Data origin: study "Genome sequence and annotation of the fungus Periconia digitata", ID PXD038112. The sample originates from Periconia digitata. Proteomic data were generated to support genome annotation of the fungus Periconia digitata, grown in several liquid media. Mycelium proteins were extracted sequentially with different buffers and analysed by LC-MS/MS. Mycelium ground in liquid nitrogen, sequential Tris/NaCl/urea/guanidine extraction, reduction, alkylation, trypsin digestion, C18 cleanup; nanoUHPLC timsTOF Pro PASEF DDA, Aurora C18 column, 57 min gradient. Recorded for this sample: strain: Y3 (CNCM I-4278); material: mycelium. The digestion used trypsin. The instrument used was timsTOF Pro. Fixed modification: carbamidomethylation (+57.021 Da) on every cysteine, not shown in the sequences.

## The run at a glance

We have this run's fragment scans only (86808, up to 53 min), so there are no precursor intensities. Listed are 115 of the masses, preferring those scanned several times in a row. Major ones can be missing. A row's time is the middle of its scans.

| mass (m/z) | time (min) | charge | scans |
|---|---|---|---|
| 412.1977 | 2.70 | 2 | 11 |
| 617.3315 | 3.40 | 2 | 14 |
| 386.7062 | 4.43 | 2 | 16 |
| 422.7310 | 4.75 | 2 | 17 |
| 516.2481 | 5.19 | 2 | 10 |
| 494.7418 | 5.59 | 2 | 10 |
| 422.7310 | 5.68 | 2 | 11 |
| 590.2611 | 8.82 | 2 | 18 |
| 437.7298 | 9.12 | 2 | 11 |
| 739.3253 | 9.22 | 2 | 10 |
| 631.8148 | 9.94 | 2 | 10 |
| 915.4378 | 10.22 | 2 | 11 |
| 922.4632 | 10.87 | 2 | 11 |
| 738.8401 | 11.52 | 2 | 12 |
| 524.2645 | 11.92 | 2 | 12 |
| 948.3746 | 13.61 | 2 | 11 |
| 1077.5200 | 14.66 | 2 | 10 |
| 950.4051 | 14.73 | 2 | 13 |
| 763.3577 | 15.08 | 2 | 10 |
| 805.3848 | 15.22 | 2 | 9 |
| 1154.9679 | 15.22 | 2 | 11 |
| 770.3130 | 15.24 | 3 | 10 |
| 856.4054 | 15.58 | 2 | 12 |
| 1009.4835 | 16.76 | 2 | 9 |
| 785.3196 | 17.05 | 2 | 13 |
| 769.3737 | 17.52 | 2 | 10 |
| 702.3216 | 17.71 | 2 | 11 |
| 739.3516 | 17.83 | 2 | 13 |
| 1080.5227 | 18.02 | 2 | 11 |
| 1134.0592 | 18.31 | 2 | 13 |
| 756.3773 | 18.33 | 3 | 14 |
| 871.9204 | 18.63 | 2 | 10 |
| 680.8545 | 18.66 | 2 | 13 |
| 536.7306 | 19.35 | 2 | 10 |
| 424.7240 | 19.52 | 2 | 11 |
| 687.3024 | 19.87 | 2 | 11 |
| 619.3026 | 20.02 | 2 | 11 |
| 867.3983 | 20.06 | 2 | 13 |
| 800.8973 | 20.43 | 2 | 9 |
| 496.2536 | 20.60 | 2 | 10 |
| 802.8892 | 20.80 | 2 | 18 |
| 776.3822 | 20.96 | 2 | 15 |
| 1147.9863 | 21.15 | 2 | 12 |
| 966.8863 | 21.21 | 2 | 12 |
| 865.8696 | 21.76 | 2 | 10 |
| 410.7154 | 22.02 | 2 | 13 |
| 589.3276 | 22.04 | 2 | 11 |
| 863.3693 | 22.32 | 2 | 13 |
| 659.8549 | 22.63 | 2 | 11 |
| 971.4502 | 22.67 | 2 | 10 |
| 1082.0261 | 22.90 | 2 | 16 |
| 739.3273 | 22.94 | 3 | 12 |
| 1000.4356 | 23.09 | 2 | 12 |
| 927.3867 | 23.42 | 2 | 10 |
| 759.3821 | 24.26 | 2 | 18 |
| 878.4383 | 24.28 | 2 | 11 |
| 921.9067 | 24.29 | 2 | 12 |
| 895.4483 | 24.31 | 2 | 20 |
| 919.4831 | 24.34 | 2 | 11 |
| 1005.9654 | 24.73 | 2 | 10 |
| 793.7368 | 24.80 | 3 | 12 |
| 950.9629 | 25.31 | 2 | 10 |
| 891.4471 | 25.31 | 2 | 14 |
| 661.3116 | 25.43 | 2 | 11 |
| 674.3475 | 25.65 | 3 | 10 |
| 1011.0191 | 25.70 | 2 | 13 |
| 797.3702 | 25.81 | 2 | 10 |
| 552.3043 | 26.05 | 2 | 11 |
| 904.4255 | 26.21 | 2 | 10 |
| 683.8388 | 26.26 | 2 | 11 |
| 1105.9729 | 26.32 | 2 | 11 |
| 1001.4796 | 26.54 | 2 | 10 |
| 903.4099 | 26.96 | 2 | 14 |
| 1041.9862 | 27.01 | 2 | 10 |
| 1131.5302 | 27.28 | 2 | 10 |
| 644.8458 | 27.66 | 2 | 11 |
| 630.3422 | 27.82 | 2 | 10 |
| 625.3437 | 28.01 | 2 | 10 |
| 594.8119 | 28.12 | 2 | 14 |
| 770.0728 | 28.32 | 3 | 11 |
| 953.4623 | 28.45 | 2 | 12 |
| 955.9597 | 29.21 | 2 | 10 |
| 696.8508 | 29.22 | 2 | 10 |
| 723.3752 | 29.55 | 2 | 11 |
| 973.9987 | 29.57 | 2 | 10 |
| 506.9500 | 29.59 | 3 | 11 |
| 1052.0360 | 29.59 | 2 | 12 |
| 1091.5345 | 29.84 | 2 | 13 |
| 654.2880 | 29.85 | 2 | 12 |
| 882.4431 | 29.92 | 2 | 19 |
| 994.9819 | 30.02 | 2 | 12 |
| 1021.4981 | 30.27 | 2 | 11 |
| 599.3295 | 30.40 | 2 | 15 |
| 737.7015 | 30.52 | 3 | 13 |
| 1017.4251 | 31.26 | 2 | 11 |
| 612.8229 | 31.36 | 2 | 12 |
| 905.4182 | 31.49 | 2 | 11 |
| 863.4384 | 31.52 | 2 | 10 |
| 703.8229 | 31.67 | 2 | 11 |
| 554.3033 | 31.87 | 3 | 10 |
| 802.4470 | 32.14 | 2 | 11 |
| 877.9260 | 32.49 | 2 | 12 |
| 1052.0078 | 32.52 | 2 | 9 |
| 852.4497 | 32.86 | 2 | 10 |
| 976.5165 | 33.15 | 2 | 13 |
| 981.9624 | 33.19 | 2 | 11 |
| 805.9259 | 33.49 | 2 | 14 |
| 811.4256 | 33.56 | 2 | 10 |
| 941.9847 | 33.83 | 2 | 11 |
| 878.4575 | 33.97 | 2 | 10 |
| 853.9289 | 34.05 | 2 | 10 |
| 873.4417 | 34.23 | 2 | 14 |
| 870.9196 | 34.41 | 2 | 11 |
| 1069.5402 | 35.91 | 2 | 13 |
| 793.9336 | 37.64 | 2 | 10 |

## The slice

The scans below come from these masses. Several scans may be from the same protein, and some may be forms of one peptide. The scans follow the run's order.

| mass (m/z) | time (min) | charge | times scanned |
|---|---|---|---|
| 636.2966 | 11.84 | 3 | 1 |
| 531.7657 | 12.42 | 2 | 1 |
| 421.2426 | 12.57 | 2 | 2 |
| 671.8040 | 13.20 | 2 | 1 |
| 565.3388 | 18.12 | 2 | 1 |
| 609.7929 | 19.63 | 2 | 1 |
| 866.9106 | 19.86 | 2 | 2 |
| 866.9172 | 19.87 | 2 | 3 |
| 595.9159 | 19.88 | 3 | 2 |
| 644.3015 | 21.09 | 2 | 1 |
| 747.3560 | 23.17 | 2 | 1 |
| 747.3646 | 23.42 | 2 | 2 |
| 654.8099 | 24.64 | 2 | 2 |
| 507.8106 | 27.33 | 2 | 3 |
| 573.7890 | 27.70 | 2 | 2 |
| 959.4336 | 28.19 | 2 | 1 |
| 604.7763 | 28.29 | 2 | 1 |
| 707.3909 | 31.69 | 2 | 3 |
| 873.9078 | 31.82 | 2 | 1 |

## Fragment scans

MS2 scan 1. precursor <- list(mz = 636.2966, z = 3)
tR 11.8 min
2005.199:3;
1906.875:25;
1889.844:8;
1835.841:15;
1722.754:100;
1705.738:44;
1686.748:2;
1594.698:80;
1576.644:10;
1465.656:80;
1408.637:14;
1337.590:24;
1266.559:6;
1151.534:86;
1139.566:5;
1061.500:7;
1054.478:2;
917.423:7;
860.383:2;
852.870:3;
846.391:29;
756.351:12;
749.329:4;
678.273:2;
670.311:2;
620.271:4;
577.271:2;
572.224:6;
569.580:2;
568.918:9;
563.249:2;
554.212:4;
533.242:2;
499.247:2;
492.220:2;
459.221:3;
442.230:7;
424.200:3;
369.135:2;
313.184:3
Peptide matches: {"ALQEGAADPHAPTGTAEDR": "secure"}
From: Nascent polypeptide-associated complex subunit alpha-like UBA domain-containing protein (PDIGIT_LOCUS8773, A0A9W4XL77)
Matched peaks:
2005.199:3 unassigned;
1906.875:25 parent;
1889.844:8 unassigned;
1835.841:15 y18;
1722.754:100 y17;
1705.738:44 y17-NH3;
1686.748:2 unassigned;
1594.698:80 y16;
1576.644:10 unassigned;
1465.656:80 y15;
1408.637:14 y14;
1337.590:24 y13;
1266.559:6 y12;
1151.534:86 y11;
1139.566:5 unassigned;
1061.500:7 b11;
1054.478:2 y10;
917.423:7 y9;
860.383:2 unassigned;
852.870:3 y17-H2O++;
846.391:29 y8;
756.351:12 b8;
749.329:4 y7;
678.273:2 unassigned;
670.311:2 unassigned;
620.271:4 unassigned;
577.271:2 unassigned;
572.224:6 unassigned;
569.580:2 unassigned;
568.918:9 unassigned;
563.249:2 unassigned;
554.212:4 unassigned;
533.242:2 unassigned;
499.247:2 b5;
492.220:2 unassigned;
459.221:3 y9++;
442.230:7 b4;
424.200:3 unassigned;
369.135:2 unassigned;
313.184:3 b3

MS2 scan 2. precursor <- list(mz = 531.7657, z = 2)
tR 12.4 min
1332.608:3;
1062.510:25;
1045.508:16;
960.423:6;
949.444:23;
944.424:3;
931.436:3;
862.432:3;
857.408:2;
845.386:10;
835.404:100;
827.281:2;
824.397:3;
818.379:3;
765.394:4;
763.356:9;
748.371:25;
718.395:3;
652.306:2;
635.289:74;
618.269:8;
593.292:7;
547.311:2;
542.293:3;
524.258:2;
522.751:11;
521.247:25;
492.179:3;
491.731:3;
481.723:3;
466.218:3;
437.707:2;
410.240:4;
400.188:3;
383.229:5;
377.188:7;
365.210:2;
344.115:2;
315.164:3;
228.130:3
Peptide matches: {"LNSLNGSMAR": "secure"}
From: 3-hydroxyisobutyryl-CoA hydrolase (PDIGIT_LOCUS14501, A0A9W4USK4)
Matched peaks:
1332.608:3 unassigned;
1062.510:25 unassigned;
1045.508:16 unassigned;
960.423:6 unassigned;
949.444:23 y9;
944.424:3 unassigned;
931.436:3 y9-H2O;
862.432:3 unassigned;
857.408:2 unassigned;
845.386:10 unassigned;
835.404:100 y8;
827.281:2 unassigned;
824.397:3 unassigned;
818.379:3 y8-NH3;
765.394:4 unassigned;
763.356:9 unassigned;
748.371:25 y7;
718.395:3 unassigned;
652.306:2 unassigned;
635.289:74 y6;
618.269:8 unassigned;
593.292:7 unassigned;
547.311:2 unassigned;
542.293:3 b5;
524.258:2 unassigned;
522.751:11 unassigned;
521.247:25 y5;
492.179:3 unassigned;
491.731:3 unassigned;
481.723:3 unassigned;
466.218:3 y9-H2O++;
437.707:2 unassigned;
410.240:4 b4-H2O;
400.188:3 unassigned;
383.229:5 unassigned;
377.188:7 unassigned;
365.210:2 unassigned;
344.115:2 unassigned;
315.164:3 b3;
228.130:3 b2

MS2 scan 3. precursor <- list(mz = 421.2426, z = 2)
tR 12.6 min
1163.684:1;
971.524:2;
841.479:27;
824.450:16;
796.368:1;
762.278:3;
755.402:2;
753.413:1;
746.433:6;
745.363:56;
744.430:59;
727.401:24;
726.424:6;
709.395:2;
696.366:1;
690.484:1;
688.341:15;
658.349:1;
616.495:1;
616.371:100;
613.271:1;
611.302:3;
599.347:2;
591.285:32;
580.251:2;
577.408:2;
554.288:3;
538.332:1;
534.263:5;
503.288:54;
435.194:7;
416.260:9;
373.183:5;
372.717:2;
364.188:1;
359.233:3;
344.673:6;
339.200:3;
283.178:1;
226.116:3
Peptide matches: {"PQISGALR": "secure"}
From: 3-hydroxyisobutyryl-CoA hydrolase (PDIGIT_LOCUS14501, A0A9W4USK4)
Matched peaks:
1163.684:1 unassigned;
971.524:2 unassigned;
841.479:27 parent;
824.450:16 unassigned;
796.368:1 unassigned;
762.278:3 unassigned;
755.402:2 unassigned;
753.413:1 unassigned;
746.433:6 unassigned;
745.363:56 unassigned;
744.430:59 y7;
727.401:24 y7-NH3;
726.424:6 y7-H2O;
709.395:2 unassigned;
696.366:1 unassigned;
690.484:1 unassigned;
688.341:15 unassigned;
658.349:1 unassigned;
616.495:1 unassigned;
616.371:100 y6;
613.271:1 unassigned;
611.302:3 unassigned;
599.347:2 y6-NH3;
591.285:32 unassigned;
580.251:2 unassigned;
577.408:2 unassigned;
554.288:3 b6;
538.332:1 unassigned;
534.263:5 unassigned;
503.288:54 y5;
435.194:7 unassigned;
416.260:9 y4;
373.183:5 unassigned;
372.717:2 y7++;
364.188:1 unassigned;
359.233:3 y3;
344.673:6 unassigned;
339.200:3 b3;
283.178:1 unassigned;
226.116:3 b2

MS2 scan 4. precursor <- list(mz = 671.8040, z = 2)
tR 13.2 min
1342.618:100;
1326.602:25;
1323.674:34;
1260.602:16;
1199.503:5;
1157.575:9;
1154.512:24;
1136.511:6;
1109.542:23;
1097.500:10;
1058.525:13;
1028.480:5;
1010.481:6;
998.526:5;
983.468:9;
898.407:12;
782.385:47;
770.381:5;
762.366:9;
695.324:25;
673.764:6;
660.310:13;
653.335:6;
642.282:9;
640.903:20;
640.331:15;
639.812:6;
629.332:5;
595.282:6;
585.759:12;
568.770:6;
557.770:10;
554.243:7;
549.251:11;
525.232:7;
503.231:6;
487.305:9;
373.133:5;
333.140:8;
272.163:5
Peptide matches: {"STGSLDSTSISCK": "probable"}
From: Uncharacterized protein (PDIGIT_LOCUS2924, A0A9W4U5Y9)
Matched peaks:
1342.618:100 parent;
1326.602:25 unassigned;
1323.674:34 unassigned;
1260.602:16 unassigned;
1199.503:5 unassigned;
1157.575:9 unassigned;
1154.512:24 unassigned;
1136.511:6 y11-H2O;
1109.542:23 unassigned;
1097.500:10 y10;
1058.525:13 unassigned;
1028.480:5 unassigned;
1010.481:6 y9;
998.526:5 unassigned;
983.468:9 unassigned;
898.407:12 unassigned;
782.385:47 y7;
770.381:5 unassigned;
762.366:9 unassigned;
695.324:25 unassigned;
673.764:6 unassigned;
660.310:13 unassigned;
653.335:6 unassigned;
642.282:9 unassigned;
640.903:20 unassigned;
640.331:15 unassigned;
639.812:6 unassigned;
629.332:5 unassigned;
595.282:6 unassigned;
585.759:12 unassigned;
568.770:6 y11-H2O++;
557.770:10 unassigned;
554.243:7 unassigned;
549.251:11 y10++;
525.232:7 unassigned;
503.231:6 unassigned;
487.305:9 unassigned;
373.133:5 unassigned;
333.140:8 b4;
272.163:5 unassigned

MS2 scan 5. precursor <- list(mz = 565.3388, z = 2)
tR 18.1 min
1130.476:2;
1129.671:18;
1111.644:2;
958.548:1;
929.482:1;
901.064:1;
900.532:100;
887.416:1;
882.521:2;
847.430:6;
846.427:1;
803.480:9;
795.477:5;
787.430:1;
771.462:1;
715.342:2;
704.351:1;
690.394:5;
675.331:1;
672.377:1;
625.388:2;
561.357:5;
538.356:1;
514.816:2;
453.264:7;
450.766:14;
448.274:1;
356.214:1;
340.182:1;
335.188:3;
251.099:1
Peptide matches: {"TKPLELISTK": "secure"}
From: 3-hydroxyisobutyryl-CoA hydrolase (PDIGIT_LOCUS14501, A0A9W4USK4)
Matched peaks:
1130.476:2 unassigned;
1129.671:18 parent;
1111.644:2 unassigned;
958.548:1 unassigned;
929.482:1 unassigned;
901.064:1 unassigned;
900.532:100 y8;
887.416:1 unassigned;
882.521:2 b8;
847.430:6 unassigned;
846.427:1 unassigned;
803.480:9 y7;
795.477:5 b7;
787.430:1 unassigned;
771.462:1 unassigned;
715.342:2 unassigned;
704.351:1 unassigned;
690.394:5 y6;
675.331:1 unassigned;
672.377:1 y6-H2O;
625.388:2 unassigned;
561.357:5 y5;
538.356:1 unassigned;
514.816:2 y9++;
453.264:7 internal PLEL;
450.766:14 y8++;
448.274:1 y4;
356.214:1 internal LEL;
340.182:1 internal PLE;
335.188:3 y3;
251.099:1 unassigned

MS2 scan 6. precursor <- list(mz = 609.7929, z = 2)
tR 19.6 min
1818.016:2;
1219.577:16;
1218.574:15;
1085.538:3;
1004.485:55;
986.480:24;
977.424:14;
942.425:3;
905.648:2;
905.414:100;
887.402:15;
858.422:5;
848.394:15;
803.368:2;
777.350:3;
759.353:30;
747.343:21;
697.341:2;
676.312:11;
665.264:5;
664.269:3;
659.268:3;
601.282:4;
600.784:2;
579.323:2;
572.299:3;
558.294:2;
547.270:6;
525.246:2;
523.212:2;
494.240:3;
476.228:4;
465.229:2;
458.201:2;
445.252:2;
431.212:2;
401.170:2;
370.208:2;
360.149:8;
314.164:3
Peptide matches: {"DVVGTAEAEAEK": "secure"}
From: Elongation of fatty acids protein (PDIGIT_LOCUS9396, A0A9W4UHI1)
Matched peaks:
1818.016:2 unassigned;
1219.577:16 parent iso1;
1218.574:15 parent;
1085.538:3 y11-H2O;
1004.485:55 y10;
986.480:24 y10-H2O;
977.424:14 unassigned;
942.425:3 unassigned;
905.648:2 unassigned;
905.414:100 y9;
887.402:15 y9-H2O;
858.422:5 unassigned;
848.394:15 y8;
803.368:2 unassigned;
777.350:3 unassigned;
759.353:30 unassigned;
747.343:21 y7;
697.341:2 unassigned;
676.312:11 y6;
665.264:5 unassigned;
664.269:3 unassigned;
659.268:3 unassigned;
601.282:4 parent-NH3++;
600.784:2 parent-H2O++;
579.323:2 unassigned;
572.299:3 unassigned;
558.294:2 unassigned;
547.270:6 y5;
525.246:2 unassigned;
523.212:2 unassigned;
494.240:3 y10-NH3++;
476.228:4 y4;
465.229:2 unassigned;
458.201:2 unassigned;
445.252:2 unassigned;
431.212:2 unassigned;
401.170:2 unassigned;
370.208:2 unassigned;
360.149:8 unassigned;
314.164:3 b3

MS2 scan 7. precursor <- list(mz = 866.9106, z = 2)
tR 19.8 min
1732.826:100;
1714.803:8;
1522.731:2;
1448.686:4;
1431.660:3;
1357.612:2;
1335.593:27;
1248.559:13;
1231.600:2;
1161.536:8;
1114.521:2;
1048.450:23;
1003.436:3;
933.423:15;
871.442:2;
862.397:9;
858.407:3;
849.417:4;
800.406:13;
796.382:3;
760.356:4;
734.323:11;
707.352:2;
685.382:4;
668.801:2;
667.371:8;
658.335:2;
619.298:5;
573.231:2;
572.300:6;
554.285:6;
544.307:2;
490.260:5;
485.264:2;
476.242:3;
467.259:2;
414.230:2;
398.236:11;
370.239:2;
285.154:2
Peptide matches: {"AAAALSSLDAQDENATGK": "secure"}
From: Nascent polypeptide-associated complex subunit alpha-like UBA domain-containing protein (PDIGIT_LOCUS8773, A0A9W4XL77)
Matched peaks:
1732.826:100 parent;
1714.803:8 unassigned;
1522.731:2 unassigned;
1448.686:4 y14;
1431.660:3 y14-NH3;
1357.612:2 b14;
1335.593:27 y13;
1248.559:13 y12;
1231.600:2 unassigned;
1161.536:8 y11;
1114.521:2 b12;
1048.450:23 y10;
1003.436:3 unassigned;
933.423:15 y9;
871.442:2 b10;
862.397:9 y8;
858.407:3 parent-NH3++;
849.417:4 unassigned;
800.406:13 b9;
796.382:3 unassigned;
760.356:4 y15++;
734.323:11 y7;
707.352:2 unassigned;
685.382:4 b8;
668.801:2 unassigned;
667.371:8 b8-H2O;
658.335:2 unassigned;
619.298:5 y6;
573.231:2 unassigned;
572.300:6 b7;
554.285:6 b7-H2O;
544.307:2 a7;
490.260:5 y5;
485.264:2 b6;
476.242:3 unassigned;
467.259:2 b6-H2O;
414.230:2 unassigned;
398.236:11 b5;
370.239:2 a5;
285.154:2 b4

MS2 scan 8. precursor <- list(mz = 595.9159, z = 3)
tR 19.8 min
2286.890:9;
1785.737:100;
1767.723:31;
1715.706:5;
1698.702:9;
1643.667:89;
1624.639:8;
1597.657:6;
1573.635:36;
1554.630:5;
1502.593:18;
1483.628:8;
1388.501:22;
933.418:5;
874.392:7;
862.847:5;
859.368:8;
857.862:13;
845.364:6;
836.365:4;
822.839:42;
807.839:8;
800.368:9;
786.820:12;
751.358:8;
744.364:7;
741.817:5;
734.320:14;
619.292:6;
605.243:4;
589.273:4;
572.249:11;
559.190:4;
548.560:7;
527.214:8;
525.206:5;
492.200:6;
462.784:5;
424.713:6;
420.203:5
Peptide matches: {"AAAALSSLDAQDENATGK and an iron(III) ion in place of three protons (+52.911 Da), position not fixed by the fragments": "uncertain"}
From: Nascent polypeptide-associated complex subunit alpha-like UBA domain-containing protein (PDIGIT_LOCUS8773, A0A9W4XL77), if the peptide is right
Matched peaks:
2286.890:9 unassigned;
1785.737:100 parent;
1767.723:31 unassigned;
1715.706:5 unassigned;
1698.702:9 unassigned;
1643.667:89 y16;
1624.639:8 unassigned;
1597.657:6 unassigned;
1573.635:36 unassigned;
1554.630:5 y15-H2O;
1502.593:18 unassigned;
1483.628:8 unassigned;
1388.501:22 y13;
933.418:5 y9;
874.392:7 unassigned;
862.847:5 unassigned;
859.368:8 unassigned;
857.862:13 y17++;
845.364:6 y8-NH3;
836.365:4 unassigned;
822.839:42 unassigned;
807.839:8 unassigned;
800.368:9 unassigned;
786.820:12 y15++;
751.358:8 unassigned;
744.364:7 unassigned;
741.817:5 unassigned;
734.320:14 y7;
619.292:6 y6;
605.243:4 unassigned;
589.273:4 unassigned;
572.249:11 unassigned;
559.190:4 unassigned;
548.560:7 y16+++;
527.214:8 unassigned;
525.206:5 unassigned;
492.200:6 unassigned;
462.784:5 unassigned;
424.713:6 unassigned;
420.203:5 unassigned

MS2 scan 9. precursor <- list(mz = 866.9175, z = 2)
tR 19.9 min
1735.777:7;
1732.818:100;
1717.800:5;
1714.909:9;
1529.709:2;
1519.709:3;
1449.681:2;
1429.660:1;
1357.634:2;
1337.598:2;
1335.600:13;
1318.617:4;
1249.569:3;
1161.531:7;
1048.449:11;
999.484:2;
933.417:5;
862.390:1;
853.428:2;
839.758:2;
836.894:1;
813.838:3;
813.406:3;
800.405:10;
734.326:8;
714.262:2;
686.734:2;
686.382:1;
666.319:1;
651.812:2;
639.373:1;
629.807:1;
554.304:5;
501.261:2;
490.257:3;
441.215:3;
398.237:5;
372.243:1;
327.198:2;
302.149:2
Same precursor as scan 7 and at about the same time. Recurring here: that scan's b14, y5, y7, y8, y9, y10, y11 and y13.
Peptide matches: {"AAAALSSLDAQDENATGK": "secure"}
From: Nascent polypeptide-associated complex subunit alpha-like UBA domain-containing protein (PDIGIT_LOCUS8773, A0A9W4XL77)
Matched peaks:
1735.777:7 unassigned;
1732.818:100 parent;
1717.800:5 unassigned;
1714.909:9 unassigned;
1529.709:2 b16;
1519.709:3 y15;
1449.681:2 unassigned;
1429.660:1 unassigned;
1357.634:2 b14;
1337.598:2 unassigned;
1335.600:13 y13;
1318.617:4 unassigned;
1249.569:3 unassigned;
1161.531:7 y11;
1048.449:11 y10;
999.484:2 b11;
933.417:5 y9;
862.390:1 y8;
853.428:2 b10-H2O;
839.758:2 unassigned;
836.894:1 unassigned;
813.838:3 unassigned;
813.406:3 unassigned;
800.405:10 b9;
734.326:8 y7;
714.262:2 unassigned;
686.734:2 unassigned;
686.382:1 unassigned;
666.319:1 unassigned;
651.812:2 unassigned;
639.373:1 unassigned;
629.807:1 unassigned;
554.304:5 b7-H2O;
501.261:2 unassigned;
490.257:3 y5;
441.215:3 unassigned;
398.237:5 b5;
372.243:1 unassigned;
327.198:2 internal AAAL;
302.149:2 unassigned

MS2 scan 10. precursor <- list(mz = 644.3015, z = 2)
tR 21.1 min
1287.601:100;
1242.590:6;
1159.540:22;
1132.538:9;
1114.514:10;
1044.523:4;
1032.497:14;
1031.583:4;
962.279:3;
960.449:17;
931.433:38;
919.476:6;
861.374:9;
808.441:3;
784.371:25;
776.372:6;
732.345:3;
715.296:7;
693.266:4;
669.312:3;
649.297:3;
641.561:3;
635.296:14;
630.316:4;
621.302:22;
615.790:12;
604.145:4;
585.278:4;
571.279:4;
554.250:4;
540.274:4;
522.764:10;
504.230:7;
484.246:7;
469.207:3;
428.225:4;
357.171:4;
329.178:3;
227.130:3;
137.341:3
Peptide matches: {"GADLFYHGVATH": "secure"}
From: 3-hydroxyisobutyryl-CoA hydrolase (PDIGIT_LOCUS14501, A0A9W4USK4)
Matched peaks:
1287.601:100 parent;
1242.590:6 unassigned;
1159.540:22 y10;
1132.538:9 b11;
1114.514:10 b11-H2O;
1044.523:4 y9;
1032.497:14 unassigned;
1031.583:4 unassigned;
962.279:3 unassigned;
960.449:17 b9;
931.433:38 y8;
919.476:6 unassigned;
861.374:9 b8;
808.441:3 unassigned;
784.371:25 y7;
776.372:6 unassigned;
732.345:3 unassigned;
715.296:7 unassigned;
693.266:4 unassigned;
669.312:3 unassigned;
649.297:3 b6-H2O;
641.561:3 unassigned;
635.296:14 parent-H2O++;
630.316:4 unassigned;
621.302:22 y6;
615.790:12 y11++;
604.145:4 unassigned;
585.278:4 unassigned;
571.279:4 y10-H2O++;
554.250:4 unassigned;
540.274:4 unassigned;
522.764:10 y9++;
504.230:7 b5;
484.246:7 y5;
469.207:3 unassigned;
428.225:4 unassigned;
357.171:4 b4;
329.178:3 a4;
227.130:3 unassigned;
137.341:3 unassigned

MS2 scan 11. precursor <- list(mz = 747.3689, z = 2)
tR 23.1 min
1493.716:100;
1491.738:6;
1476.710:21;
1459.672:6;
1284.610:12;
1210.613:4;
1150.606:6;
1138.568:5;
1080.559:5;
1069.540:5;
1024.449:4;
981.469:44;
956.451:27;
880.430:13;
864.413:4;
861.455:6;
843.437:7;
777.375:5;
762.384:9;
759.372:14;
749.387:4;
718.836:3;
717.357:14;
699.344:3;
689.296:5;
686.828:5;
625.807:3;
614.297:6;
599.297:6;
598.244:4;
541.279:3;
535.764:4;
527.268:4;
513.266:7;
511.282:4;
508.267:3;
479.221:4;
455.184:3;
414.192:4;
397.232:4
Peptide matches: {"GLGDAVTYSNNLNR": "probable"}
From: Elongation of fatty acids protein (PDIGIT_LOCUS9396, A0A9W4UHI1)
Matched peaks:
1493.716:100 unassigned;
1491.738:6 unassigned;
1476.710:21 unassigned;
1459.672:6 unassigned;
1284.610:12 unassigned;
1210.613:4 unassigned;
1150.606:6 unassigned;
1138.568:5 unassigned;
1080.559:5 y9;
1069.540:5 unassigned;
1024.449:4 unassigned;
981.469:44 y8;
956.451:27 unassigned;
880.430:13 y7;
864.413:4 b9;
861.455:6 unassigned;
843.437:7 unassigned;
777.375:5 b8;
762.384:9 unassigned;
759.372:14 b8-H2O;
749.387:4 unassigned;
718.836:3 unassigned;
717.357:14 y6;
699.344:3 y6-H2O;
689.296:5 unassigned;
686.828:5 unassigned;
625.807:3 unassigned;
614.297:6 unassigned;
599.297:6 unassigned;
598.244:4 unassigned;
541.279:3 unassigned;
535.764:4 unassigned;
527.268:4 unassigned;
513.266:7 b6;
511.282:4 unassigned;
508.267:3 unassigned;
479.221:4 unassigned;
455.184:3 unassigned;
414.192:4 b5;
397.232:4 unassigned

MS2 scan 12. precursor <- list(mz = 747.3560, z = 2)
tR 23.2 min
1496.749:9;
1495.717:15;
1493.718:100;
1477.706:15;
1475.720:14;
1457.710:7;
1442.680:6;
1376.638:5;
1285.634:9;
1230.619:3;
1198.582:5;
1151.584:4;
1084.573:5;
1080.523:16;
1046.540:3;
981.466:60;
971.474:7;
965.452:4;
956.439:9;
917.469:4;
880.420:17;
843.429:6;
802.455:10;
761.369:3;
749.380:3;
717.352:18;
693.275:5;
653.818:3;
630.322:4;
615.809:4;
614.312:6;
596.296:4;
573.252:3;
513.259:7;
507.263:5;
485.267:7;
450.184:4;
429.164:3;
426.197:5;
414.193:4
The same precursor as scan 11 and at about the same time. Shared peaks include scan 11's b5, b6, y6, y7 and y8.
Peptide matches: {"GLGDAVTYSNNLNR": "probable"}
From: Elongation of fatty acids protein (PDIGIT_LOCUS9396, A0A9W4UHI1)
Matched peaks:
1496.749:9 unassigned;
1495.717:15 unassigned;
1493.718:100 parent;
1477.706:15 unassigned;
1475.720:14 unassigned;
1457.710:7 unassigned;
1442.680:6 unassigned;
1376.638:5 unassigned;
1285.634:9 unassigned;
1230.619:3 unassigned;
1198.582:5 unassigned;
1151.584:4 y10;
1084.573:5 unassigned;
1080.523:16 y9;
1046.540:3 unassigned;
981.466:60 y8;
971.474:7 unassigned;
965.452:4 unassigned;
956.439:9 unassigned;
917.469:4 unassigned;
880.420:17 y7;
843.429:6 unassigned;
802.455:10 unassigned;
761.369:3 unassigned;
749.380:3 unassigned;
717.352:18 y6;
693.275:5 unassigned;
653.818:3 unassigned;
630.322:4 y5;
615.809:4 unassigned;
614.312:6 b7;
596.296:4 b7-H2O;
573.252:3 unassigned;
513.259:7 b6;
507.263:5 unassigned;
485.267:7 a6;
450.184:4 unassigned;
429.164:3 unassigned;
426.197:5 unassigned;
414.193:4 b5

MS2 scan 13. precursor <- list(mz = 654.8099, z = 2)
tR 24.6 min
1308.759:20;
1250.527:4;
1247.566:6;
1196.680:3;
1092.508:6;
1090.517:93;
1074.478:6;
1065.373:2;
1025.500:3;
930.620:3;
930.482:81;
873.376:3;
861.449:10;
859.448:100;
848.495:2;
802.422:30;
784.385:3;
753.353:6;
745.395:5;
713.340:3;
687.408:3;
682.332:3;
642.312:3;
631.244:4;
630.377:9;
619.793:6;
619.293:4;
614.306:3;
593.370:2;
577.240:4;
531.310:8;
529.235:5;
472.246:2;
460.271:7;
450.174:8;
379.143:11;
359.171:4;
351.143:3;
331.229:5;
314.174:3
Peptide matches: {"AFCAGGDVAELAK": "secure"}
From: 3-hydroxyisobutyryl-CoA hydrolase (PDIGIT_LOCUS14501, A0A9W4USK4)
Matched peaks:
1308.759:20 unassigned;
1250.527:4 unassigned;
1247.566:6 unassigned;
1196.680:3 unassigned;
1092.508:6 unassigned;
1090.517:93 y11;
1074.478:6 unassigned;
1065.373:2 unassigned;
1025.500:3 unassigned;
930.620:3 unassigned;
930.482:81 y10;
873.376:3 unassigned;
861.449:10 unassigned;
859.448:100 y9;
848.495:2 unassigned;
802.422:30 y8;
784.385:3 unassigned;
753.353:6 unassigned;
745.395:5 y7;
713.340:3 unassigned;
687.408:3 unassigned;
682.332:3 unassigned;
642.312:3 unassigned;
631.244:4 unassigned;
630.377:9 y6;
619.793:6 unassigned;
619.293:4 y12++;
614.306:3 unassigned;
593.370:2 unassigned;
577.240:4 unassigned;
531.310:8 y5;
529.235:5 unassigned;
472.246:2 unassigned;
460.271:7 y4;
450.174:8 b4;
379.143:11 b3;
359.171:4 unassigned;
351.143:3 a3;
331.229:5 y3;
314.174:3 unassigned

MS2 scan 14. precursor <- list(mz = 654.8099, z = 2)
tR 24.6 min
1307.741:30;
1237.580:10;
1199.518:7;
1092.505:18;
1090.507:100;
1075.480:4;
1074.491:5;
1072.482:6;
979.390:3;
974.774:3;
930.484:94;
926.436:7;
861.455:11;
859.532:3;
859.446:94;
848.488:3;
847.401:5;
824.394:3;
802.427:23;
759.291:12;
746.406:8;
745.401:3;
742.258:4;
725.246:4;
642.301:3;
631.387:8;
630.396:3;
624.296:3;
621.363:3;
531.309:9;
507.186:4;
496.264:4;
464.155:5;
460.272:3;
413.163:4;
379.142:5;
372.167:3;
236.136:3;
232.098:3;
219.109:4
The same precursor as scan 13 and at about the same time. Recurring here: scan 13's b3, y4, y5, y7, y8, y9, y10 and y11.
Peptide matches: {"AFCAGGDVAELAK": "secure"}
From: 3-hydroxyisobutyryl-CoA hydrolase (PDIGIT_LOCUS14501, A0A9W4USK4)
Matched peaks:
1307.741:30 unassigned;
1237.580:10 y12;
1199.518:7 unassigned;
1092.505:18 unassigned;
1090.507:100 y11;
1075.480:4 unassigned;
1074.491:5 unassigned;
1072.482:6 unassigned;
979.390:3 unassigned;
974.774:3 unassigned;
930.484:94 y10;
926.436:7 unassigned;
861.455:11 unassigned;
859.532:3 unassigned;
859.446:94 y9;
848.488:3 unassigned;
847.401:5 unassigned;
824.394:3 unassigned;
802.427:23 y8;
759.291:12 unassigned;
746.406:8 unassigned;
745.401:3 y7;
742.258:4 unassigned;
725.246:4 unassigned;
642.301:3 unassigned;
631.387:8 unassigned;
630.396:3 unassigned;
624.296:3 unassigned;
621.363:3 unassigned;
531.309:9 y5;
507.186:4 unassigned;
496.264:4 unassigned;
464.155:5 unassigned;
460.272:3 y4;
413.163:4 unassigned;
379.142:5 b3;
372.167:3 unassigned;
236.136:3 unassigned;
232.098:3 unassigned;
219.109:4 b2

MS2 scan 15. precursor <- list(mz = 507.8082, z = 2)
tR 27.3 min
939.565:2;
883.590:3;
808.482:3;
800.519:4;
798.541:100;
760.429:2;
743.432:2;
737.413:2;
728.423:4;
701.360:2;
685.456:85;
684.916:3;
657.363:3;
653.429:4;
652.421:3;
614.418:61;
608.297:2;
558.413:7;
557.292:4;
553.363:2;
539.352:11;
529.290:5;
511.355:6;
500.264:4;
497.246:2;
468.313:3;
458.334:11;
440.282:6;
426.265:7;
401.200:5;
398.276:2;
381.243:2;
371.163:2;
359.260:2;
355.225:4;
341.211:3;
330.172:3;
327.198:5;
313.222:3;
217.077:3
Peptide matches: {"SELAGVVVIK": "secure"}
From: 3-hydroxyisobutyryl-CoA hydrolase (PDIGIT_LOCUS14501, A0A9W4USK4)
Matched peaks:
939.565:2 unassigned;
883.590:3 unassigned;
808.482:3 unassigned;
800.519:4 unassigned;
798.541:100 y8;
760.429:2 unassigned;
743.432:2 unassigned;
737.413:2 b8-H2O;
728.423:4 unassigned;
701.360:2 unassigned;
685.456:85 y7;
684.916:3 unassigned;
657.363:3 unassigned;
653.429:4 unassigned;
652.421:3 unassigned;
614.418:61 y6;
608.297:2 unassigned;
558.413:7 unassigned;
557.292:4 b6;
553.363:2 unassigned;
539.352:11 unassigned;
529.290:5 unassigned;
511.355:6 unassigned;
500.264:4 unassigned;
497.246:2 unassigned;
468.313:3 unassigned;
458.334:11 y4;
440.282:6 unassigned;
426.265:7 unassigned;
401.200:5 b4;
398.276:2 unassigned;
381.243:2 unassigned;
371.163:2 unassigned;
359.260:2 y3;
355.225:4 unassigned;
341.211:3 unassigned;
330.172:3 b3;
327.198:5 internal AGVV;
313.222:3 unassigned;
217.077:3 b2

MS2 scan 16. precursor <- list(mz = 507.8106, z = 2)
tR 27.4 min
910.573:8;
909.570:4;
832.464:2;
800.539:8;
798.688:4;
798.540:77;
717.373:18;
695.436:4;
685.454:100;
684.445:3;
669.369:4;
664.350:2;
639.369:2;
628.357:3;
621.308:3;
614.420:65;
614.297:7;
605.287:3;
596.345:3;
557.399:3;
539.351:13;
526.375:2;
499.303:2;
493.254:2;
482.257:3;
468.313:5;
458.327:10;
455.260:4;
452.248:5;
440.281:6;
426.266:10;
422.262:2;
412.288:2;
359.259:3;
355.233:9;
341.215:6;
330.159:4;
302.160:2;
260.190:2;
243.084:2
Same precursor as scan 15 and at about the same time. The peaks in common include that scan's y3, y4, y6, y7 and y8.
Peptide matches: {"SELAGVVVIK": "secure"}
From: 3-hydroxyisobutyryl-CoA hydrolase (PDIGIT_LOCUS14501, A0A9W4USK4)
Matched peaks:
910.573:8 unassigned;
909.570:4 y9-H2O;
832.464:2 unassigned;
800.539:8 unassigned;
798.688:4 unassigned;
798.540:77 y8;
717.373:18 unassigned;
695.436:4 unassigned;
685.454:100 y7;
684.445:3 unassigned;
669.369:4 unassigned;
664.350:2 unassigned;
639.369:2 unassigned;
628.357:3 unassigned;
621.308:3 unassigned;
614.420:65 y6;
614.297:7 unassigned;
605.287:3 unassigned;
596.345:3 unassigned;
557.399:3 y5;
539.351:13 unassigned;
526.375:2 unassigned;
499.303:2 parent-NH3++;
493.254:2 unassigned;
482.257:3 unassigned;
468.313:5 unassigned;
458.327:10 y4;
455.260:4 unassigned;
452.248:5 unassigned;
440.281:6 unassigned;
426.266:10 unassigned;
422.262:2 unassigned;
412.288:2 unassigned;
359.259:3 y3;
355.233:9 internal GVVV;
341.215:6 internal LAGV;
330.159:4 b3;
302.160:2 unassigned;
260.190:2 y2;
243.084:2 unassigned

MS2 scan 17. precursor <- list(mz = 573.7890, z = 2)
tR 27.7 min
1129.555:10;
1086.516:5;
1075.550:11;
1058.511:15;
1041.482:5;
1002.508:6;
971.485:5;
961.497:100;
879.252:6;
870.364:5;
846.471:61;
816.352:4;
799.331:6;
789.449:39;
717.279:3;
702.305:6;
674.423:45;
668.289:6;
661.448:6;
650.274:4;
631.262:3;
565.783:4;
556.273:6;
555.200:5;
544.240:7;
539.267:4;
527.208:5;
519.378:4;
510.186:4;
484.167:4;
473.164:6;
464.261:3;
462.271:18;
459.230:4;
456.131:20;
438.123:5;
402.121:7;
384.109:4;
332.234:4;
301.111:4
Peptide matches: {"ANDGDVLMAIK": "secure"}
From: Nascent polypeptide-associated complex subunit alpha-like UBA domain-containing protein (PDIGIT_LOCUS8773, A0A9W4XL77)
Matched peaks:
1129.555:10 unassigned;
1086.516:5 unassigned;
1075.550:11 unassigned;
1058.511:15 y10-NH3;
1041.482:5 unassigned;
1002.508:6 unassigned;
971.485:5 unassigned;
961.497:100 y9;
879.252:6 unassigned;
870.364:5 b9-NH3;
846.471:61 y8;
816.352:4 b8;
799.331:6 b8-NH3;
789.449:39 y7;
717.279:3 unassigned;
702.305:6 unassigned;
674.423:45 y6;
668.289:6 b7-NH3;
661.448:6 unassigned;
650.274:4 unassigned;
631.262:3 unassigned;
565.783:4 unassigned;
556.273:6 unassigned;
555.200:5 b6-NH3;
544.240:7 unassigned;
539.267:4 unassigned;
527.208:5 unassigned;
519.378:4 unassigned;
510.186:4 unassigned;
484.167:4 unassigned;
473.164:6 b5;
464.261:3 unassigned;
462.271:18 y4;
459.230:4 unassigned;
456.131:20 b5-NH3;
438.123:5 unassigned;
402.121:7 internal NDGD;
384.109:4 unassigned;
332.234:4 unassigned;
301.111:4 b3

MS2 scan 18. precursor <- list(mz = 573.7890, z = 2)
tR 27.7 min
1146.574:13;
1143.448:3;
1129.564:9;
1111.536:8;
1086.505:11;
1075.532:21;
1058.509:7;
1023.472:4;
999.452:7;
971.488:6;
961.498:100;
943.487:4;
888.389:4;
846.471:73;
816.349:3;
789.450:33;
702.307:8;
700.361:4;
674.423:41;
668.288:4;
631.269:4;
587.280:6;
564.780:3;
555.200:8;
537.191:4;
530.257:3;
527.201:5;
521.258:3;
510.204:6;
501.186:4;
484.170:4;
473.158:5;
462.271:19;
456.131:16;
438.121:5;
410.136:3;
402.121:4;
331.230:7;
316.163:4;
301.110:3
Same precursor as scan 17 and at about the same time. Shared peaks include that scan's b3, b5, b8, y4, y6, y7, y8 and y9.
Peptide matches: {"ANDGDVLMAIK": "secure"}
From: Nascent polypeptide-associated complex subunit alpha-like UBA domain-containing protein (PDIGIT_LOCUS8773, A0A9W4XL77)
Matched peaks:
1146.574:13 parent;
1143.448:3 unassigned;
1129.564:9 unassigned;
1111.536:8 unassigned;
1086.505:11 unassigned;
1075.532:21 y10;
1058.509:7 y10-NH3;
1023.472:4 unassigned;
999.452:7 unassigned;
971.488:6 unassigned;
961.498:100 y9;
943.487:4 y9-H2O;
888.389:4 unassigned;
846.471:73 y8;
816.349:3 b8;
789.450:33 y7;
702.307:8 unassigned;
700.361:4 unassigned;
674.423:41 y6;
668.288:4 b7-NH3;
631.269:4 unassigned;
587.280:6 unassigned;
564.780:3 parent-H2O++;
555.200:8 b6-NH3;
537.191:4 unassigned;
530.257:3 unassigned;
527.201:5 unassigned;
521.258:3 unassigned;
510.204:6 unassigned;
501.186:4 unassigned;
484.170:4 unassigned;
473.158:5 b5;
462.271:19 y4;
456.131:16 b5-NH3;
438.121:5 unassigned;
410.136:3 unassigned;
402.121:4 internal NDGD;
331.230:7 y3;
316.163:4 unassigned;
301.110:3 b3

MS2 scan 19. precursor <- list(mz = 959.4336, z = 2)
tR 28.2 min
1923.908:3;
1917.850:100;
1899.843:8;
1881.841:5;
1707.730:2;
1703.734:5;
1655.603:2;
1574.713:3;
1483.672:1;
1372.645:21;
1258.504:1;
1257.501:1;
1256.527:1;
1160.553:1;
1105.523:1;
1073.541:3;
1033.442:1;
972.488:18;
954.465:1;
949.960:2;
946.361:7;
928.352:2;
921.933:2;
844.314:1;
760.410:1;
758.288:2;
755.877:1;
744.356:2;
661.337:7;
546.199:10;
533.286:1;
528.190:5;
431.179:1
Peptide matches: {"DVESDPDSTPDVQTWAR": "probable"}
From: 3-hydroxyisobutyryl-CoA hydrolase (PDIGIT_LOCUS14501, A0A9W4USK4)
Matched peaks:
1923.908:3 unassigned;
1917.850:100 parent;
1899.843:8 unassigned;
1881.841:5 unassigned;
1707.730:2 unassigned;
1703.734:5 y15;
1655.603:2 unassigned;
1574.713:3 y14;
1483.672:1 unassigned;
1372.645:21 y12;
1258.504:1 b12 iso1;
1257.501:1 b12;
1256.527:1 unassigned;
1160.553:1 y10;
1105.523:1 unassigned;
1073.541:3 y9;
1033.442:1 unassigned;
972.488:18 y8;
954.465:1 y8-H2O;
949.960:2 unassigned;
946.361:7 b9;
928.352:2 b9-H2O;
921.933:2 unassigned;
844.314:1 unassigned;
760.410:1 y6;
758.288:2 b7;
755.877:1 unassigned;
744.356:2 y13++;
661.337:7 y5;
546.199:10 b5;
533.286:1 y4;
528.190:5 b5-H2O;
431.179:1 b4

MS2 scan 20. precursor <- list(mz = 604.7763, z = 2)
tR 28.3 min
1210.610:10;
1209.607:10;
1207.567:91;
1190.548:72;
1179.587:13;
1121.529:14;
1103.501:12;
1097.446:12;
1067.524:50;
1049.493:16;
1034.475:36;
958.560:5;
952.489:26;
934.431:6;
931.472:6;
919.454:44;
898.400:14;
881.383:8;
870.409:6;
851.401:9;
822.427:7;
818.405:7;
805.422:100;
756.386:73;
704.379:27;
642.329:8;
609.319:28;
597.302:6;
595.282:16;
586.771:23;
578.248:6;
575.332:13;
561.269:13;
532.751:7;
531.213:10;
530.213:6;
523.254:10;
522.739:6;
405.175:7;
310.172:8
Peptide matches: {"SSDYFGLEYK": "probable"}
From: 3-hydroxyisobutyryl-CoA hydrolase (PDIGIT_LOCUS14501, A0A9W4USK4)
Matched peaks:
1210.610:10 unassigned;
1209.607:10 unassigned;
1207.567:91 unassigned;
1190.548:72 unassigned;
1179.587:13 unassigned;
1121.529:14 y9;
1103.501:12 y9-H2O;
1097.446:12 unassigned;
1067.524:50 unassigned;
1049.493:16 unassigned;
1034.475:36 y8;
958.560:5 unassigned;
952.489:26 unassigned;
934.431:6 unassigned;
931.472:6 unassigned;
919.454:44 y7;
898.400:14 unassigned;
881.383:8 b8-H2O;
870.409:6 unassigned;
851.401:9 unassigned;
822.427:7 unassigned;
818.405:7 unassigned;
805.422:100 unassigned;
756.386:73 y6;
704.379:27 unassigned;
642.329:8 unassigned;
609.319:28 y5;
597.302:6 unassigned;
595.282:16 unassigned;
586.771:23 unassigned;
578.248:6 unassigned;
575.332:13 unassigned;
561.269:13 y9++;
532.751:7 unassigned;
531.213:10 unassigned;
530.213:6 unassigned;
523.254:10 unassigned;
522.739:6 unassigned;
405.175:7 unassigned;
310.172:8 y2

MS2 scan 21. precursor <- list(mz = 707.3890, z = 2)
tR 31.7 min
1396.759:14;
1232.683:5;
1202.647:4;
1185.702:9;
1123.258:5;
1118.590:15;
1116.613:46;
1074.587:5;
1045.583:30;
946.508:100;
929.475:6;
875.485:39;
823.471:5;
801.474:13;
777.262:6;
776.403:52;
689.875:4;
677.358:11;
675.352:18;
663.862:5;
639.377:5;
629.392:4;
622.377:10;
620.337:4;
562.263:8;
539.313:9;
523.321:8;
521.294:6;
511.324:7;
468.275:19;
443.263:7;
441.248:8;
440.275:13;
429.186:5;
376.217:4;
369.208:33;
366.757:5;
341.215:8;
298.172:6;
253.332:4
Peptide matches: {"SPIAVAVTLQQMR": "secure"}
From: 3-hydroxyisobutyryl-CoA hydrolase (PDIGIT_LOCUS14501, A0A9W4USK4)
Matched peaks:
1396.759:14 unassigned;
1232.683:5 unassigned;
1202.647:4 unassigned;
1185.702:9 unassigned;
1123.258:5 unassigned;
1118.590:15 unassigned;
1116.613:46 y10;
1074.587:5 unassigned;
1045.583:30 y9;
946.508:100 y8;
929.475:6 y8-NH3;
875.485:39 y7;
823.471:5 unassigned;
801.474:13 unassigned;
777.262:6 unassigned;
776.403:52 y6;
689.875:4 unassigned;
677.358:11 unassigned;
675.352:18 y5;
663.862:5 unassigned;
639.377:5 unassigned;
629.392:4 unassigned;
622.377:10 unassigned;
620.337:4 unassigned;
562.263:8 y4;
539.313:9 b6;
523.321:8 unassigned;
521.294:6 b6-H2O;
511.324:7 unassigned;
468.275:19 b5;
443.263:7 unassigned;
441.248:8 unassigned;
440.275:13 unassigned;
429.186:5 unassigned;
376.217:4 unassigned;
369.208:33 b4;
366.757:5 unassigned;
341.215:8 a4;
298.172:6 b3;
253.332:4 unassigned

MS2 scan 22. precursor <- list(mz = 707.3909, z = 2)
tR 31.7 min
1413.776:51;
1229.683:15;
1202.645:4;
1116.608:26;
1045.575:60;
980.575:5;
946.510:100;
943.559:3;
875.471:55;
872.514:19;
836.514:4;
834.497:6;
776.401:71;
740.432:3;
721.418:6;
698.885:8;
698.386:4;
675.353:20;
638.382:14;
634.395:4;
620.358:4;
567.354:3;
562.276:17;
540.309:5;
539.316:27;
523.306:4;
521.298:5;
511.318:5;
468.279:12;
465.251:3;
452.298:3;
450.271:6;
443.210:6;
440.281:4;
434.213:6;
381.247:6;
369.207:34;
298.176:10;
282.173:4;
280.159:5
Same precursor as scan 21 and at about the same time. Recurring here: that scan's b6, y4, y5, y6, y7, y8, y9 and y10.
Peptide matches: {"SPIAVAVTLQQMR": "secure"}
From: 3-hydroxyisobutyryl-CoA hydrolase (PDIGIT_LOCUS14501, A0A9W4USK4)
Matched peaks:
1413.776:51 parent;
1229.683:15 y11;
1202.645:4 unassigned;
1116.608:26 y10;
1045.575:60 y9;
980.575:5 b10;
946.510:100 y8;
943.559:3 unassigned;
875.471:55 y7;
872.514:19 unassigned;
836.514:4 unassigned;
834.497:6 b9-H2O;
776.401:71 y6;
740.432:3 unassigned;
721.418:6 b8-H2O;
698.885:8 parent-NH3++;
698.386:4 parent-H2O++;
675.353:20 y5;
638.382:14 b7;
634.395:4 unassigned;
620.358:4 unassigned;
567.354:3 unassigned;
562.276:17 y4;
540.309:5 unassigned;
539.316:27 b6;
523.306:4 unassigned;
521.298:5 b6-H2O;
511.318:5 a6;
468.279:12 b5;
465.251:3 y8-NH3++;
452.298:3 unassigned;
450.271:6 b5-H2O;
443.210:6 unassigned;
440.281:4 a5;
434.213:6 y3;
381.247:6 internal PIAV;
369.207:34 b4;
298.176:10 b3;
282.173:4 unassigned;
280.159:5 b3-H2O

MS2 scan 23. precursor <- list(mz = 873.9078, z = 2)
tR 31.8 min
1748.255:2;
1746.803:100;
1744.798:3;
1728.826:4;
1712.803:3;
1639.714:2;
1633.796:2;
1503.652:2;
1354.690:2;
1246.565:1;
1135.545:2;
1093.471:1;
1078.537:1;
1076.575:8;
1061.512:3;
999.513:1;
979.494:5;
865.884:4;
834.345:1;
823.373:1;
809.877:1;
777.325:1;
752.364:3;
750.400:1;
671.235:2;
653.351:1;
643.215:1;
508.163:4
Peptide matches: {"DYNDYPHEWIGLPK": "probable"}
From: 3-hydroxyisobutyryl-CoA hydrolase (PDIGIT_LOCUS14501, A0A9W4USK4)
Matched peaks:
1748.255:2 unassigned;
1746.803:100 parent;
1744.798:3 unassigned;
1728.826:4 unassigned;
1712.803:3 unassigned;
1639.714:2 unassigned;
1633.796:2 unassigned;
1503.652:2 b12;
1354.690:2 y11;
1246.565:1 unassigned;
1135.545:2 unassigned;
1093.471:1 unassigned;
1078.537:1 unassigned;
1076.575:8 y9;
1061.512:3 unassigned;
999.513:1 unassigned;
979.494:5 unassigned;
865.884:4 unassigned;
834.345:1 unassigned;
823.373:1 unassigned;
809.877:1 unassigned;
777.325:1 unassigned;
752.364:3 unassigned;
750.400:1 unassigned;
671.235:2 b5;
653.351:1 unassigned;
643.215:1 unassigned;
508.163:4 b4

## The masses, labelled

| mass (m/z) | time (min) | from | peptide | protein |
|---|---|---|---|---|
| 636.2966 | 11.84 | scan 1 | ALQEGAADPHAPTGTAEDR | Nascent polypeptide-associated complex subunit alpha-like UBA domain-containing protein (A0A9W4XL77) |
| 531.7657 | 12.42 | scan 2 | LNSLNGSMAR | 3-hydroxyisobutyryl-CoA hydrolase (A0A9W4USK4) |
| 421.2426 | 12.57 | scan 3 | PQISGALR | 3-hydroxyisobutyryl-CoA hydrolase (A0A9W4USK4) |
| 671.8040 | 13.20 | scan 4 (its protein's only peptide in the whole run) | STGSLDSTSISCK | Uncharacterized protein (A0A9W4U5Y9) (rests on one peptide) |
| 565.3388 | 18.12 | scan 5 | TKPLELISTK | 3-hydroxyisobutyryl-CoA hydrolase (A0A9W4USK4) |
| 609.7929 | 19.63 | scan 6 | DVVGTAEAEAEK | Elongation of fatty acids protein (A0A9W4UHI1) |
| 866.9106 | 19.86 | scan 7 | AAAALSSLDAQDENATGK | Nascent polypeptide-associated complex subunit alpha-like UBA domain-containing protein (A0A9W4XL77) |
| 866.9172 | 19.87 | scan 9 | AAAALSSLDAQDENATGK | Nascent polypeptide-associated complex subunit alpha-like UBA domain-containing protein (A0A9W4XL77) |
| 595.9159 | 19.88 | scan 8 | AAAALSSLDAQDENATGK, carrying an iron(III) ion in place of three protons (+52.911 Da) at an undetermined site (only a guess) | Nascent polypeptide-associated complex subunit alpha-like UBA domain-containing protein (A0A9W4XL77), if the peptide is right |
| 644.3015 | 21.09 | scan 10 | GADLFYHGVATH | 3-hydroxyisobutyryl-CoA hydrolase (A0A9W4USK4) |
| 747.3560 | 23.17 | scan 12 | GLGDAVTYSNNLNR | Elongation of fatty acids protein (A0A9W4UHI1) |
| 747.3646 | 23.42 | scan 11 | GLGDAVTYSNNLNR | Elongation of fatty acids protein (A0A9W4UHI1) |
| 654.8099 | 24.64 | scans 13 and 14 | AFCAGGDVAELAK | 3-hydroxyisobutyryl-CoA hydrolase (A0A9W4USK4) |
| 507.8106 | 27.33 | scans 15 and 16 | SELAGVVVIK | 3-hydroxyisobutyryl-CoA hydrolase (A0A9W4USK4) |
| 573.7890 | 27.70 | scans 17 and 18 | ANDGDVLMAIK | Nascent polypeptide-associated complex subunit alpha-like UBA domain-containing protein (A0A9W4XL77) |
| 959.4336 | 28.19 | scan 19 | DVESDPDSTPDVQTWAR | 3-hydroxyisobutyryl-CoA hydrolase (A0A9W4USK4) |
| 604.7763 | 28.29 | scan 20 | SSDYFGLEYK | 3-hydroxyisobutyryl-CoA hydrolase (A0A9W4USK4) |
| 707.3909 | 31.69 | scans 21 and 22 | SPIAVAVTLQQMR | 3-hydroxyisobutyryl-CoA hydrolase (A0A9W4USK4) |
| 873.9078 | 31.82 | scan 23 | DYNDYPHEWIGLPK | 3-hydroxyisobutyryl-CoA hydrolase (A0A9W4USK4) |

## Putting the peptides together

- Scans 1, 7, 9, 17 and 18: 3 peptides of Nascent polypeptide-associated complex subunit alpha-like UBA domain-containing protein (PDIGIT_LOCUS8773, A0A9W4XL77). These scans cover residues 9-27, 29-46 and 102-112 of its 120 residues. Scan 8 may belong here too.
- Scans 2, 3, 5, 10, 13, 14, 15, 16, 19, 20, 21, 22 and 23: 10 peptides of 3-hydroxyisobutyryl-CoA hydrolase (PDIGIT_LOCUS14501, A0A9W4USK4). These scans cover residues 81-90, 102-111, 116-128, 140-149, 230-241, 289-296, 319-335, 345-357 and 424-447 of its 491 residues.
- Scans 6, 11 and 12: 2 peptides of Elongation of fatty acids protein (PDIGIT_LOCUS9396, A0A9W4UHI1). These scans cover residues 148-161 and 533-544 of its 551 residues.